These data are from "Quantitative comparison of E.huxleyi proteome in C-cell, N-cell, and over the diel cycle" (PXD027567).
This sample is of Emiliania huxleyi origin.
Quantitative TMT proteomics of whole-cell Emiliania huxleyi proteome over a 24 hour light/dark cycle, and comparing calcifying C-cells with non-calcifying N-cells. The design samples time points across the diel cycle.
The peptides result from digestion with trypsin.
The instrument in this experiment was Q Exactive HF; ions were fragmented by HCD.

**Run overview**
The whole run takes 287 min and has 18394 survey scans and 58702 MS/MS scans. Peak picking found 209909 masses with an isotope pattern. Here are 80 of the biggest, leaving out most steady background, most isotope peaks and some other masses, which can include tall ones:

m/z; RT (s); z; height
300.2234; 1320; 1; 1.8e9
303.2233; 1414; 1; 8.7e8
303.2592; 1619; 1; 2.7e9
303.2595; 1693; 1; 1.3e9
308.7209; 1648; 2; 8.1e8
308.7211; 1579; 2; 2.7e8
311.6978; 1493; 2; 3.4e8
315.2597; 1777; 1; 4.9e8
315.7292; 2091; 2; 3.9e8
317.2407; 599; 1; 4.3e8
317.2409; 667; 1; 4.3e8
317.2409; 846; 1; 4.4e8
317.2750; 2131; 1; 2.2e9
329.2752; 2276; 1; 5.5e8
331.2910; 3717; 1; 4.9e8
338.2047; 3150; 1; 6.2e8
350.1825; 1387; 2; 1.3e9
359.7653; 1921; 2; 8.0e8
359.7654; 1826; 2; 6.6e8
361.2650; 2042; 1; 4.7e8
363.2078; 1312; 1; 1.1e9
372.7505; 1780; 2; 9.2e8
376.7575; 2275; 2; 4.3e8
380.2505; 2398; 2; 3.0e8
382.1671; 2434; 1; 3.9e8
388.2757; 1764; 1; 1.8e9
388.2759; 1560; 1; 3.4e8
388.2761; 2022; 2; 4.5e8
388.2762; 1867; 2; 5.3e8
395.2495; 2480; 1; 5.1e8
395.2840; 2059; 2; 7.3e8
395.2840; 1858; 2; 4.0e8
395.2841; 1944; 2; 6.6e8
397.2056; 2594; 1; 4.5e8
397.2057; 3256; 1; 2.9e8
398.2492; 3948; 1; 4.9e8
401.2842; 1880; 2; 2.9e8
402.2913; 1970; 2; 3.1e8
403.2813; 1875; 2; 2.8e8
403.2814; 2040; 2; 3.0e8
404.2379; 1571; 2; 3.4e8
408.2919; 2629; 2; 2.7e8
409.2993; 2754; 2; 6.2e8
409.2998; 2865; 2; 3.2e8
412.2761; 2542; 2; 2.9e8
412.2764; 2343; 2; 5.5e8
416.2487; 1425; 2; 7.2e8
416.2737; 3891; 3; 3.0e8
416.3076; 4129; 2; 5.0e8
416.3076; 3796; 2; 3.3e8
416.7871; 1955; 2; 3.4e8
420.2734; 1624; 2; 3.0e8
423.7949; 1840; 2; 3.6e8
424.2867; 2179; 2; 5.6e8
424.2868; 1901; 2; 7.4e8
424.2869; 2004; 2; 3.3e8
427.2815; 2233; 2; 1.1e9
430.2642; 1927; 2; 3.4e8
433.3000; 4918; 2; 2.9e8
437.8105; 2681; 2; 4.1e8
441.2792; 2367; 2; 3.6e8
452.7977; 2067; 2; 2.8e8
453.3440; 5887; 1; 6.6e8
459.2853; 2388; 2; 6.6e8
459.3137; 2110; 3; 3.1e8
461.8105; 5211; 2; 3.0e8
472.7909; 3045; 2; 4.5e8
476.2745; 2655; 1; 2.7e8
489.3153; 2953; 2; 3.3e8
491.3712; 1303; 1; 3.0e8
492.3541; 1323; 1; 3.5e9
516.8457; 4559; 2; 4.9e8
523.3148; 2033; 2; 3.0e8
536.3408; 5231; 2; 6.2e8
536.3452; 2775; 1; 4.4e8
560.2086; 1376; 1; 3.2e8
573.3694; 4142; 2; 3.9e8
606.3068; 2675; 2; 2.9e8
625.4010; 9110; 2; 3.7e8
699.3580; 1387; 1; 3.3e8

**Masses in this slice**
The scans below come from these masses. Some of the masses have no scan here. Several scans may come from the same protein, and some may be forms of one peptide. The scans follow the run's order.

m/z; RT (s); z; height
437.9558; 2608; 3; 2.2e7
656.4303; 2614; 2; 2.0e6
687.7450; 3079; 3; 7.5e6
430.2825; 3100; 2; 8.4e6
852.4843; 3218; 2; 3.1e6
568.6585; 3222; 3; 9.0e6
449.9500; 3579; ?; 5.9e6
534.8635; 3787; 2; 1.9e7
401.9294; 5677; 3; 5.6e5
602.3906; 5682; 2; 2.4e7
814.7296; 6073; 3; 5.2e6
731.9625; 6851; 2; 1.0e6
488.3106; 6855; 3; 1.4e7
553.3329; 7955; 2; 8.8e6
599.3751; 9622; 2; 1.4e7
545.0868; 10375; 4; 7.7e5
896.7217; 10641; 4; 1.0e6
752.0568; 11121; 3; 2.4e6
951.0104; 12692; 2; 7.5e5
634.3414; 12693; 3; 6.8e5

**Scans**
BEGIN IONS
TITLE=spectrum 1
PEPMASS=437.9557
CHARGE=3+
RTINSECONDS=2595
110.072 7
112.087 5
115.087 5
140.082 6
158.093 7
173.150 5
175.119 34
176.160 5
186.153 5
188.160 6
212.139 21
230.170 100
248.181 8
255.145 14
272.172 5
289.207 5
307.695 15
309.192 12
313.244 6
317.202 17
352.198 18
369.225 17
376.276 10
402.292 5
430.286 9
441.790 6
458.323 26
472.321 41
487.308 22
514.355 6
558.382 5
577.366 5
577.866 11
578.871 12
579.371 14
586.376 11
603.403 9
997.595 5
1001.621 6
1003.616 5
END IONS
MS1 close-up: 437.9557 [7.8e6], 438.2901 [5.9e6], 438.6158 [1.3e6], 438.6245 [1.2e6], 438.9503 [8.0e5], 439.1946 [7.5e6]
Annotated peaks:
- y1, 175.119
- y2, 272.172
- y3, 369.225
- y6^2, 441.790
- b1, 317.202
- b2, 430.286
- b3, 487.308
- b4, 586.376
- b5^2, 472.321
- y1-NH3, 158.093
- y2-NH3, 255.145
- y3-NH3, 352.198
- a1, 289.207
- a2, 402.292
- a4, 558.382
- GVK[TMT6plex] internal, 514.355
- immonium R-NH3, 112.087
- intact tag, 230.170
Putative peptide: [TMT6plex]-SIGVK[TMT6plex]PPR
Probability correct: 0.99

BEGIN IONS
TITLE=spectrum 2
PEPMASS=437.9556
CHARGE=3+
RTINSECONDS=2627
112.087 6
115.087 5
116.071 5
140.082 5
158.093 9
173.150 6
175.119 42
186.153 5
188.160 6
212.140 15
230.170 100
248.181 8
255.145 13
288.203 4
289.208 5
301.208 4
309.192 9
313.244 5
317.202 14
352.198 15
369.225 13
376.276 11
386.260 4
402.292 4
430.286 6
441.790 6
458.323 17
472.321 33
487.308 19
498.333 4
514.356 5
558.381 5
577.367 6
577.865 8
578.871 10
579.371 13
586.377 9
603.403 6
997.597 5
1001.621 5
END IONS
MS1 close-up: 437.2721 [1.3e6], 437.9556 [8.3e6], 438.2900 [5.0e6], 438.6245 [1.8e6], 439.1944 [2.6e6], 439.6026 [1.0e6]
Same precursor as scan 1. The peaks in common include that scan's b1, b2, b3, b4, b5^2, y1, y3 and y6^2.
Annotated peaks:
- y1, 175.119
- y3, 369.225
- y6^2, 441.790
- y7^2, 498.333
- b1, 317.202
- b2, 430.286
- b3, 487.308
- b4, 586.377
- b5^2, 472.321
- y1-NH3, 158.093
- y2-NH3, 255.145
- y3-NH3, 352.198
- a1, 289.208
- a2, 402.292
- a4, 558.381
- GVK[TMT6plex] internal, 514.356
- immonium R-NH3, 112.087
- intact tag, 230.170
Putative peptide: [TMT6plex]-SIGVK[TMT6plex]PPR
Probability correct: 0.99

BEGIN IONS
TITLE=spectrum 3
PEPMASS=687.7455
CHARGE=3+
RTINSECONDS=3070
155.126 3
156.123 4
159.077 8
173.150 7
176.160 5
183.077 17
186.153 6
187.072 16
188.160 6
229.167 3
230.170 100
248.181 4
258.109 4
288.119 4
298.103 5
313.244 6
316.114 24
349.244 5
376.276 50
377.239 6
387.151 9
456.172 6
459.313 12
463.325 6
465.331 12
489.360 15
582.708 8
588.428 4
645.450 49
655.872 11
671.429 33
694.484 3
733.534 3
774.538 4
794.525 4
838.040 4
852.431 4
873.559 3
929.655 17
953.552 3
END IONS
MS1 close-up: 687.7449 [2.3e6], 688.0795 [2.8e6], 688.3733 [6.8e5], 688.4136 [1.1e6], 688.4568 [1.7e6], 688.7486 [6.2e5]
Annotated peaks:
- y1, 376.276
- y2, 733.534
- y4, 929.655
- y4^2, 465.331
- y6^2, 694.484
- y8^2, 794.525
- y9^2, 838.040
- y10^2, 873.559
- y10^3, 582.708
- b3, 316.114
- b4, 387.151
- b2-H2O, 183.077
- b3-H2O, 298.103
- b5-H2O, 456.172
- a3, 288.119
- ADA internal, 258.109
- intact tag, 230.170
Putative peptide: [Acetyl]-SADASAETK[TMT6plex]PVK[TMT6plex]K[TMT6plex]
Probability correct: 0.99

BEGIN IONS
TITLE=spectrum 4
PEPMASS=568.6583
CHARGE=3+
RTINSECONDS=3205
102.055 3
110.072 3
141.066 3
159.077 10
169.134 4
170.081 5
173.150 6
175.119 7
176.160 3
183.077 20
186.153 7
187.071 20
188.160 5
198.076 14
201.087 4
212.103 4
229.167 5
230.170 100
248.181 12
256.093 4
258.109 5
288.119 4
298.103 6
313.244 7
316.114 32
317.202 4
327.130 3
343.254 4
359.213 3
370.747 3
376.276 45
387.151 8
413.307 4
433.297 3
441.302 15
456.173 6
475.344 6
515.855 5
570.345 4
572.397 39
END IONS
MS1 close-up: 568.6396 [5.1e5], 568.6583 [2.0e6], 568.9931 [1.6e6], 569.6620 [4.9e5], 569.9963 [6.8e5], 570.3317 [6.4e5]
Compared with scan 3, the neutral mass is about 357.26 Da lighter. Recurring here: scan 3's b3, b4 and y1. Moved by the same mass, divided by the ion's charge: scan 3's y4 to 572.397 (y3 here), y6^2 to 515.855 (y5^2 here).
Annotated peaks:
- y1, 376.276
- y2, 475.344
- y3, 572.397
- y5^2, 515.855
- b2, 201.087
- b3, 316.114
- b4, 387.151
- b2-H2O, 183.077
- b3-H2O, 298.103
- b5-H2O, 456.173
- a1, 102.055
- a3, 288.119
- ADA internal, 258.109
- intact tag, 230.170
Putative peptide: [Acetyl]-SADASAETK[TMT6plex]PVK[TMT6plex]
Probability correct: 0.99

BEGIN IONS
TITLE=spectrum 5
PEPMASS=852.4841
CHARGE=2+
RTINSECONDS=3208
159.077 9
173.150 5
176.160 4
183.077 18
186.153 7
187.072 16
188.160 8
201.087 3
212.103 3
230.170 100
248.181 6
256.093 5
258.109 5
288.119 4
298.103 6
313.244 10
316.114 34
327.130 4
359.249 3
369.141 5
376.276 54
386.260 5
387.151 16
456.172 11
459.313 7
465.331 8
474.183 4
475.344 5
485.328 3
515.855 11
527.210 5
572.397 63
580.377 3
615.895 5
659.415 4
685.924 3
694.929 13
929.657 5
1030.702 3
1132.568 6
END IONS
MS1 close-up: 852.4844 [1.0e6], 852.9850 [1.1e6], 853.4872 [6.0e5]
Same neutral mass as scan 4, in a different charge state and at about the same time. The peaks in common include scan 4's b2, b3, b4, y1, y2 and y3.
Annotated peaks:
- y1, 376.276
- y2, 475.344
- y3, 572.397
- y4, 929.657
- y5, 1030.702
- y6^2, 580.377
- y7^2, 615.895
- y8^2, 659.415
- y9^2, 694.929
- b2, 201.087
- b3, 316.114
- b4, 387.151
- b5, 474.183
- b9, 1132.568
- y1-NH3, 359.249
- y9-H2O^2, 685.924
- b2-H2O, 183.077
- b3-H2O, 298.103
- b4-H2O, 369.141
- b5-H2O, 456.172
- b6-H2O, 527.210
- a3, 288.119
- AS internal, 159.077
- AD internal, 187.072
- ADA internal, 258.109
- TK[TMT6plex] internal, 459.313
- intact tag, 230.170
Putative peptide: [Acetyl]-SADASAETK[TMT6plex]PVK[TMT6plex]
Probability correct: 0.99

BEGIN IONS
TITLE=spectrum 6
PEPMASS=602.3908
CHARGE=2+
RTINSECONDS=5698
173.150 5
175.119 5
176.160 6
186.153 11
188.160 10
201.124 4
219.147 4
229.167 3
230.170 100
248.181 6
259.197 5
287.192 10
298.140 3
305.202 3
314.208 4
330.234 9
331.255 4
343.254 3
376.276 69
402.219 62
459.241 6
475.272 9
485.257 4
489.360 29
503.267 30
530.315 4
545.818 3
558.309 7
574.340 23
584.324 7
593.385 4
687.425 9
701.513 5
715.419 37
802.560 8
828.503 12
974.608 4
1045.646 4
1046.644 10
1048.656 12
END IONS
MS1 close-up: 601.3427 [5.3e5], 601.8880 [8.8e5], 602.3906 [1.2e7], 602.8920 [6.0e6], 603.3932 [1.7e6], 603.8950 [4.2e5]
Annotated peaks:
- y1, 376.276
- y2, 489.360
- y4, 701.513
- y5, 802.560
- b1, 287.192
- b2, 402.219
- b3, 503.267
- b5, 715.419
- b6, 828.503
- b3-H2O, 485.257
- b4-H2O, 584.324
- a1, 259.197
- a3, 475.272
- a5, 687.425
- p-H2O^2, 593.385
- TV internal, 201.124
- TVL internal, 314.208
- intact tag, 230.170
Putative peptide: [TMT6plex]-GDTVLIK[TMT6plex]
Probability correct: 0.95

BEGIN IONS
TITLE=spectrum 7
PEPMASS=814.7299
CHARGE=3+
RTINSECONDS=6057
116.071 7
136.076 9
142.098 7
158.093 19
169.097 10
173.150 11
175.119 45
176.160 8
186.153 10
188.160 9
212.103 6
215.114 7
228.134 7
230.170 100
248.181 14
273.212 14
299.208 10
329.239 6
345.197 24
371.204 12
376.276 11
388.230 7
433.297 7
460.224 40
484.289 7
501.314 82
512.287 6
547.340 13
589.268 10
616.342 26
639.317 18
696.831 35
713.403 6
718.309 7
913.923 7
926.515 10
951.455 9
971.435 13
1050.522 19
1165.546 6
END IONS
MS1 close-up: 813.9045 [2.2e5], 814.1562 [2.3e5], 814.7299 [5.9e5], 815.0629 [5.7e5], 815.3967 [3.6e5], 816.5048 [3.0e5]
Annotated peaks:
- y1, 175.119
- y4, 388.230
- y5, 501.314
- y6, 616.342
- y9, 951.455
- y10, 1050.522
- y11, 1165.546
- b1, 345.197
- b2, 460.224
- b3, 589.268
- b4, 718.309
- b7^2, 639.317
- b8^2, 696.831
- b12^2, 913.923
- b13^2, 971.435
- y1-NH3, 158.093
- y4-NH3, 371.204
- y5-NH3, 484.289
- IGG internal, 228.134
- immonium Y, 136.076
- intact tag, 230.170
Putative peptide: [TMT6plex]-DDEESK[TMT6plex]DDVGYDDIGGVR
Probability correct: 0.99

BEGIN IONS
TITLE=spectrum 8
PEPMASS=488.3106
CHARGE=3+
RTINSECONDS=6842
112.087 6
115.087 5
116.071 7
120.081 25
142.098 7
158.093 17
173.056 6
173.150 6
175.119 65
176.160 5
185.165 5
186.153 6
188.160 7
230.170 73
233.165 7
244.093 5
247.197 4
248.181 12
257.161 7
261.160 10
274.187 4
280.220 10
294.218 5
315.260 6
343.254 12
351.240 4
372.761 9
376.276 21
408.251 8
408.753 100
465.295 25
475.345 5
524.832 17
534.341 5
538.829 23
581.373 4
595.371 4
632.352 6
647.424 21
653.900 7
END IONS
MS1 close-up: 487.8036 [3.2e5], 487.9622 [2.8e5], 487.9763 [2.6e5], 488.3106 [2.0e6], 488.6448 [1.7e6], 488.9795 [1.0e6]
Annotated peaks:
- y1, 175.119
- y2, 274.187
- y4, 534.341
- y5, 647.424
- b1^2, 294.218
- b2^2, 351.240
- b3^2, 408.753
- b4^2, 465.295
- b5^2, 538.829
- b6^2, 595.371
- y1-NH3, 158.093
- y2-NH3, 257.161
- LF-CO internal, 233.165
- LF internal, 261.160
- immonium R-NH3, 112.087
- immonium F, 120.081
- intact tag, 230.170
Putative peptide: [TMT6plex]-K[TMT6plex]NDLFLVR
Probability correct: 0.99

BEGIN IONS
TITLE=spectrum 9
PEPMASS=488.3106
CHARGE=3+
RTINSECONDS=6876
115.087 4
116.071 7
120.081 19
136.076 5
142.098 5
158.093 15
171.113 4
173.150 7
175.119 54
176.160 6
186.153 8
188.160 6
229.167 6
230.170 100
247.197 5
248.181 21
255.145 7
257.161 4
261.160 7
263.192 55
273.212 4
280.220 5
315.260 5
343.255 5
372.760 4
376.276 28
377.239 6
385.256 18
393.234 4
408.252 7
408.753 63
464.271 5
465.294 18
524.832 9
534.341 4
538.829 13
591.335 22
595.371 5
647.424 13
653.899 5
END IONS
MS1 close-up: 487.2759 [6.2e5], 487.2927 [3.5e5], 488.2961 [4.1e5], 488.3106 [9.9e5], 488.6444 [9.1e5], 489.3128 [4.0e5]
Same precursor as scan 8. The peaks in common include that scan's b3^2, b4^2, b5^2, b6^2, y1, y4 and y5.
Annotated peaks:
- y1, 175.119
- y4, 534.341
- y5, 647.424
- b3^2, 408.753
- b4^2, 465.294
- b5^2, 538.829
- b6^2, 595.371
- y1-NH3, 158.093
- y2-NH3, 257.161
- immonium F, 120.081
- intact tag, 230.170
Putative peptide: [TMT6plex]-K[TMT6plex]NDLFLVR
Probability correct: 0.99

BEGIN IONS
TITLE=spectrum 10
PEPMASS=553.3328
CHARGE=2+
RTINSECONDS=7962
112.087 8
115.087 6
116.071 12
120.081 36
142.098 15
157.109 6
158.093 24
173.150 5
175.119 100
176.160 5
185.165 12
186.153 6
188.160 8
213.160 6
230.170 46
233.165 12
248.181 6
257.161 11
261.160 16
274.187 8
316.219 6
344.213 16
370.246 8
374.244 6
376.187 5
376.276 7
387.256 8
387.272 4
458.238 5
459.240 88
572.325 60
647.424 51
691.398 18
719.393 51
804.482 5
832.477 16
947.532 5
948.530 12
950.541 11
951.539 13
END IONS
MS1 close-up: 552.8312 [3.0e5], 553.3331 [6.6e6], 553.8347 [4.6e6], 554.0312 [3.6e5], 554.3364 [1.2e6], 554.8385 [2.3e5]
Relative to scan 8, this peptide measures about 357.26 Da lighter. Recurring here: scan 8's y1, y2 and y5.
Annotated peaks:
- y1, 175.119
- y2, 274.187
- y3, 387.272
- y5, 647.424
- b1, 344.213
- b2, 459.240
- b3, 572.325
- b4, 719.393
- b5, 832.477
- y1-H2O, 157.109
- y1-NH3, 158.093
- y2-NH3, 257.161
- y3-NH3, 370.246
- a1, 316.219
- a4, 691.398
- a5, 804.482
- LV-CO internal, 185.165
- LV internal, 213.160
- LF-CO internal, 233.165
- LF internal, 261.160
- LFL internal, 374.244
- DLF internal, 376.187
- immonium R-NH3, 112.087
- immonium F, 120.081
- intact tag, 230.170
Putative peptide: [TMT6plex]-NDLFLVR
Probability correct: 0.99

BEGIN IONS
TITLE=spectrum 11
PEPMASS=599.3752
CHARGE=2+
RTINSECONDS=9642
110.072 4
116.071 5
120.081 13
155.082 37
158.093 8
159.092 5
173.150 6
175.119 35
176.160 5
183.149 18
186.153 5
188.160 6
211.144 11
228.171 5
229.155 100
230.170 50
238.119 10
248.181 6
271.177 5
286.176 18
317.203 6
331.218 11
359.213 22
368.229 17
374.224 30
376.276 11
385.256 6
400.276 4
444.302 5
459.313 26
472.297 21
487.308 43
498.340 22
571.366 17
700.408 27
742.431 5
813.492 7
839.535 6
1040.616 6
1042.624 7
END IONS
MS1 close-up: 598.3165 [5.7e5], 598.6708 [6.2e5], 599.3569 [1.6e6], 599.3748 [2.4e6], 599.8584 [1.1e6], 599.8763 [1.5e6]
Annotated peaks:
- y1, 175.119
- y3, 385.256
- y4, 498.340
- y7, 839.535
- b1, 359.213
- b2, 472.297
- b3, 571.366
- b4, 700.408
- b5, 813.492
- y1-NH3, 158.093
- y2-NH3, 271.177
- y3-NH3, 368.229
- a1, 331.218
- a2, 444.302
- intact tag, 230.170
Putative peptide: [TMT6plex]-ELVELPLR
Probability correct: 0.99

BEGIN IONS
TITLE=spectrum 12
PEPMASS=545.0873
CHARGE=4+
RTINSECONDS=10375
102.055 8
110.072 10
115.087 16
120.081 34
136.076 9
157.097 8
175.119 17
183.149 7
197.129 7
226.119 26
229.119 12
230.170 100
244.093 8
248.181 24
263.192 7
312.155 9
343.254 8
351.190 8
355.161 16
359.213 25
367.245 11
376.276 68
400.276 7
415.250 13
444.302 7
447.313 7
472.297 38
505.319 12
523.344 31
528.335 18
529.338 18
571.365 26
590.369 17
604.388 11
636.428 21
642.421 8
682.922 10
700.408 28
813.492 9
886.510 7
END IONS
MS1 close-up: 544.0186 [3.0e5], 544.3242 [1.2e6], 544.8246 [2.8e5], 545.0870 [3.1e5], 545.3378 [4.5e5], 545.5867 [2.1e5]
Against scan 11, the neutral mass is about 979.58 Da heavier. The peaks in common include scan 11's b1, b2, b3, b4 and b5.
Annotated peaks:
- y1, 376.276
- y2, 523.344
- y3, 636.428
- y9^2, 682.922
- b1, 359.213
- b2, 472.297
- b3, 571.365
- b4, 700.408
- b5, 813.492
- b8^2, 590.369
- a2, 444.302
- PQ internal, 226.119
- VE internal, 229.119
- PLR internal, 367.245
- immonium E, 102.055
- immonium H, 110.072
- immonium F, 120.081
- intact tag, 230.170
Putative peptide: [TMT6plex]-ELVELPLRHPQLFK[TMT6plex]
Probability correct: 0.99

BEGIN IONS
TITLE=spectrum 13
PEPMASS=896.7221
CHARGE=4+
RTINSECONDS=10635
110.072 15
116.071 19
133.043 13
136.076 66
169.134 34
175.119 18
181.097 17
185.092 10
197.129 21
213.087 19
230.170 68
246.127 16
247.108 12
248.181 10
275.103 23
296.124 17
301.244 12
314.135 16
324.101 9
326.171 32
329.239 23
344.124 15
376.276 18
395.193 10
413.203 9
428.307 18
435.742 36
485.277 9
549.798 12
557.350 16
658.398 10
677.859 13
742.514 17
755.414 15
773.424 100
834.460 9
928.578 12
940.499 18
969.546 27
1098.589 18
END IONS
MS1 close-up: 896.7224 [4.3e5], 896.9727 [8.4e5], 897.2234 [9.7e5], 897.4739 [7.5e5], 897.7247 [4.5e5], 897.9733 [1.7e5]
Annotated peaks:
- y1, 175.119
- y4, 742.514
- y6, 928.578
- y9^2, 677.859
- y12^2, 834.460
- y14^2, 940.499
- b1, 329.239
- b2, 428.307
- b3, 557.350
- b4, 658.398
- b5, 773.424
- b7, 969.546
- b8, 1098.589
- b5-H2O, 755.414
- a1, 301.244
- PV-CO internal, 169.134
- DP-CO internal, 185.092
- PV internal, 197.129
- DP internal, 213.087
- TDP-H2O internal, 296.124
- TDP internal, 314.135
- YC[Carbamidomethyl] internal, 324.101
- PVE internal, 326.171
- TDPV internal, 413.203
- immonium H, 110.072
- immonium C(cam), 133.043
- immonium Y, 136.076
- intact tag, 230.170
Putative peptide: [TMT6plex]-VVETDPVEYC[Carbamidomethyl]IVAPDTVIHC[Carbamidomethyl]EGEPIK[TMT6plex]R
Probability correct: 0.99

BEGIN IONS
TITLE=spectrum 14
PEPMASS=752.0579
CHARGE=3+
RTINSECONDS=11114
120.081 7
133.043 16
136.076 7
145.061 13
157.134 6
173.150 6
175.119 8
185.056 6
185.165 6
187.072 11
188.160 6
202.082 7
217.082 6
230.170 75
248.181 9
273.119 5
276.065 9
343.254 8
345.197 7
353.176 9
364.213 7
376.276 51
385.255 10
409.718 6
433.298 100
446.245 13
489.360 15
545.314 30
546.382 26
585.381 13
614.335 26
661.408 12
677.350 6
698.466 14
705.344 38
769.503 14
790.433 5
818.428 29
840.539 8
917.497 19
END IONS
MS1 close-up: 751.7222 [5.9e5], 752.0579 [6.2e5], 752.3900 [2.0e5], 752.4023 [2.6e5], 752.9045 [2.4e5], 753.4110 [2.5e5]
Annotated peaks:
- y1, 376.276
- y2, 433.298
- y3, 546.382
- y4, 661.408
- b1, 345.197
- b2, 446.245
- b3, 545.314
- b4, 705.344
- b5, 818.428
- b6, 917.497
- a4, 677.350
- a5, 790.433
- AD internal, 187.072
- DT internal, 217.082
- C[Carbamidomethyl]D internal, 276.065
- immonium C(cam), 133.043
- intact tag, 230.170
Putative peptide: [TMT6plex]-DTVC[Carbamidomethyl]IVLADDTC[Carbamidomethyl]DLGK[TMT6plex] via the M+1 peak
Probability correct: 0.99

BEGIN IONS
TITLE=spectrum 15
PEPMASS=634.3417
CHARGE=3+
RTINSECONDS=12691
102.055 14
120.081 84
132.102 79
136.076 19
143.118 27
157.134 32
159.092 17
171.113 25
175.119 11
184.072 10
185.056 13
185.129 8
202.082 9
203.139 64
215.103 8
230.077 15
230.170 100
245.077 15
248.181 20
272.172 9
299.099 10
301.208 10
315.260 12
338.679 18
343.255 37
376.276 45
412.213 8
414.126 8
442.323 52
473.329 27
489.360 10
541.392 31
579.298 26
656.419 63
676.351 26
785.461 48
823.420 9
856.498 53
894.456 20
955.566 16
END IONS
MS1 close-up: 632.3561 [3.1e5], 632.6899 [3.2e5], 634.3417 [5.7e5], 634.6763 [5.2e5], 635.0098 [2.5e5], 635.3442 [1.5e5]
Annotated peaks:
- y1, 132.102
- y2, 203.139
- b1, 343.255
- b2, 442.323
- b3, 541.392
- b4, 656.419
- b5, 785.461
- b6, 856.498
- b7, 955.566
- y2-H2O, 185.129
- a1, 315.260
- AV-CO internal, 143.118
- AV internal, 171.113
- NS-H2O internal, 184.072
- NS internal, 202.082
- VD internal, 215.103
- ND internal, 230.077
- DE internal, 245.077
- immonium E, 102.055
- intact tag, 230.170
Putative peptide: [TMT6plex]-LVVDEAVNDDNSVVAL
Probability correct: 0.99

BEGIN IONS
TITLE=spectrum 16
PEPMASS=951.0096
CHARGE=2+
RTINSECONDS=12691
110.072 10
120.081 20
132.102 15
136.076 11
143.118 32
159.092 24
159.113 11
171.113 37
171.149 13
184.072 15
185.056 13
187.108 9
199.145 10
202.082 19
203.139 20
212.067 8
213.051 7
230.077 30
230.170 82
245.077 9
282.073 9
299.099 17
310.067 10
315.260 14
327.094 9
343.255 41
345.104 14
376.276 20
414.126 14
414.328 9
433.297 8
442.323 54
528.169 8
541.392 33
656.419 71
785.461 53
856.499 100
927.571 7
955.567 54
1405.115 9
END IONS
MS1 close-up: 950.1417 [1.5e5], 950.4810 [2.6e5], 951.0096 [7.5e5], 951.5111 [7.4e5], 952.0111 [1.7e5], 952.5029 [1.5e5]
The same neutral mass as scan 15, at another charge and at about the same time. Shared peaks include that scan's b2, b3, b4, b5, b6, b7, y1 and y2.
Annotated peaks:
- y1, 132.102
- y2, 203.139
- b1, 343.255
- b2, 442.323
- b3, 541.392
- b4, 656.419
- b5, 785.461
- b6, 856.499
- b7, 955.567
- a1, 315.260
- a2, 414.328
- a7, 927.571
- AV-CO internal, 143.118
- SV-CO internal, 159.113
- AV internal, 171.113
- VV-CO internal, 171.149
- NS-H2O internal, 184.072
- SV internal, 187.108
- VV internal, 199.145
- NS internal, 202.082
- ND internal, 230.077
- DE internal, 245.077
- NDD internal, 345.104
- intact tag, 230.170
Putative peptide: [TMT6plex]-LVVDEAVNDDNSVVAL
Probability correct: 0.99

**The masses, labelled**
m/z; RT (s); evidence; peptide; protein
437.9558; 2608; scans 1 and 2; [TMT6plex]-SIGVK[TMT6plex]PPR; Cell division cycle protein 48 (R1B302)
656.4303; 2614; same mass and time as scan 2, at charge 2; [TMT6plex]-SIGVK[TMT6plex]PPR; Cell division cycle protein 48 (R1B302)
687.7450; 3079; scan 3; [Acetyl]-SADASAETK[TMT6plex]PVK[TMT6plex]K[TMT6plex]; Cell division cycle protein 48 (R1B302)
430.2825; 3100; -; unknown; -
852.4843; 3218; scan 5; [Acetyl]-SADASAETK[TMT6plex]PVK[TMT6plex]; Cell division cycle protein 48 (R1B302)
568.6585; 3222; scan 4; [Acetyl]-SADASAETK[TMT6plex]PVK[TMT6plex]; Cell division cycle protein 48 (R1B302)
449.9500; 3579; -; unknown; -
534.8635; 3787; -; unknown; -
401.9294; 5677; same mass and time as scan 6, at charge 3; [TMT6plex]-GDTVLIK[TMT6plex]; Cell division cycle protein 48 (R1B302)
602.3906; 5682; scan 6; [TMT6plex]-GDTVLIK[TMT6plex]; Cell division cycle protein 48 (R1B302)
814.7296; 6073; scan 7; [TMT6plex]-DDEESK[TMT6plex]DDVGYDDIGGVR; Cell division cycle protein 48 (R1B302)
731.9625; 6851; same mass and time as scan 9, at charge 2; [TMT6plex]-K[TMT6plex]NDLFLVR; Cell division cycle protein 48 (R1B302)
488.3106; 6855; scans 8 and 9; [TMT6plex]-K[TMT6plex]NDLFLVR; Cell division cycle protein 48 (R1B302)
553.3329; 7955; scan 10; [TMT6plex]-NDLFLVR; Cell division cycle protein 48 (R1B302)
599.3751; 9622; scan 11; [TMT6plex]-ELVELPLR; Cell division cycle protein 48 (R1B302)
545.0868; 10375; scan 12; [TMT6plex]-ELVELPLRHPQLFK[TMT6plex]; Cell division cycle protein 48 (R1B302)
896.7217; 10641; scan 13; [TMT6plex]-VVETDPVEYC[Carbamidomethyl]IVAPDTVIHC[Carbamidomethyl]EGEPIK[TMT6plex]R; Cell division cycle protein 48 (R1B302)
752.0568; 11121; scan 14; [TMT6plex]-DTVC[Carbamidomethyl]IVLADDTC[Carbamidomethyl]DLGK[TMT6plex] via the M+1 peak; Cell division cycle protein 48 (R1B302)
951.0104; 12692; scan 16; [TMT6plex]-LVVDEAVNDDNSVVAL; Cell division cycle protein 48 (R1B302)
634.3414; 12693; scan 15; [TMT6plex]-LVVDEAVNDDNSVVAL; Cell division cycle protein 48 (R1B302)

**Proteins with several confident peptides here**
- Scans 1, 2, 3, 4, 5, 6, 7, 8, 9, 10, 11, 12, 13, 14, 15 and 16: 12 peptides of Cell division cycle protein 48 (EMIHUDRAFT_439359, R1B302). These scans cover residues 2-14, 20-35, 48-54, 60-75, 142-149, 159-203 and 211-232 of its 800 residues.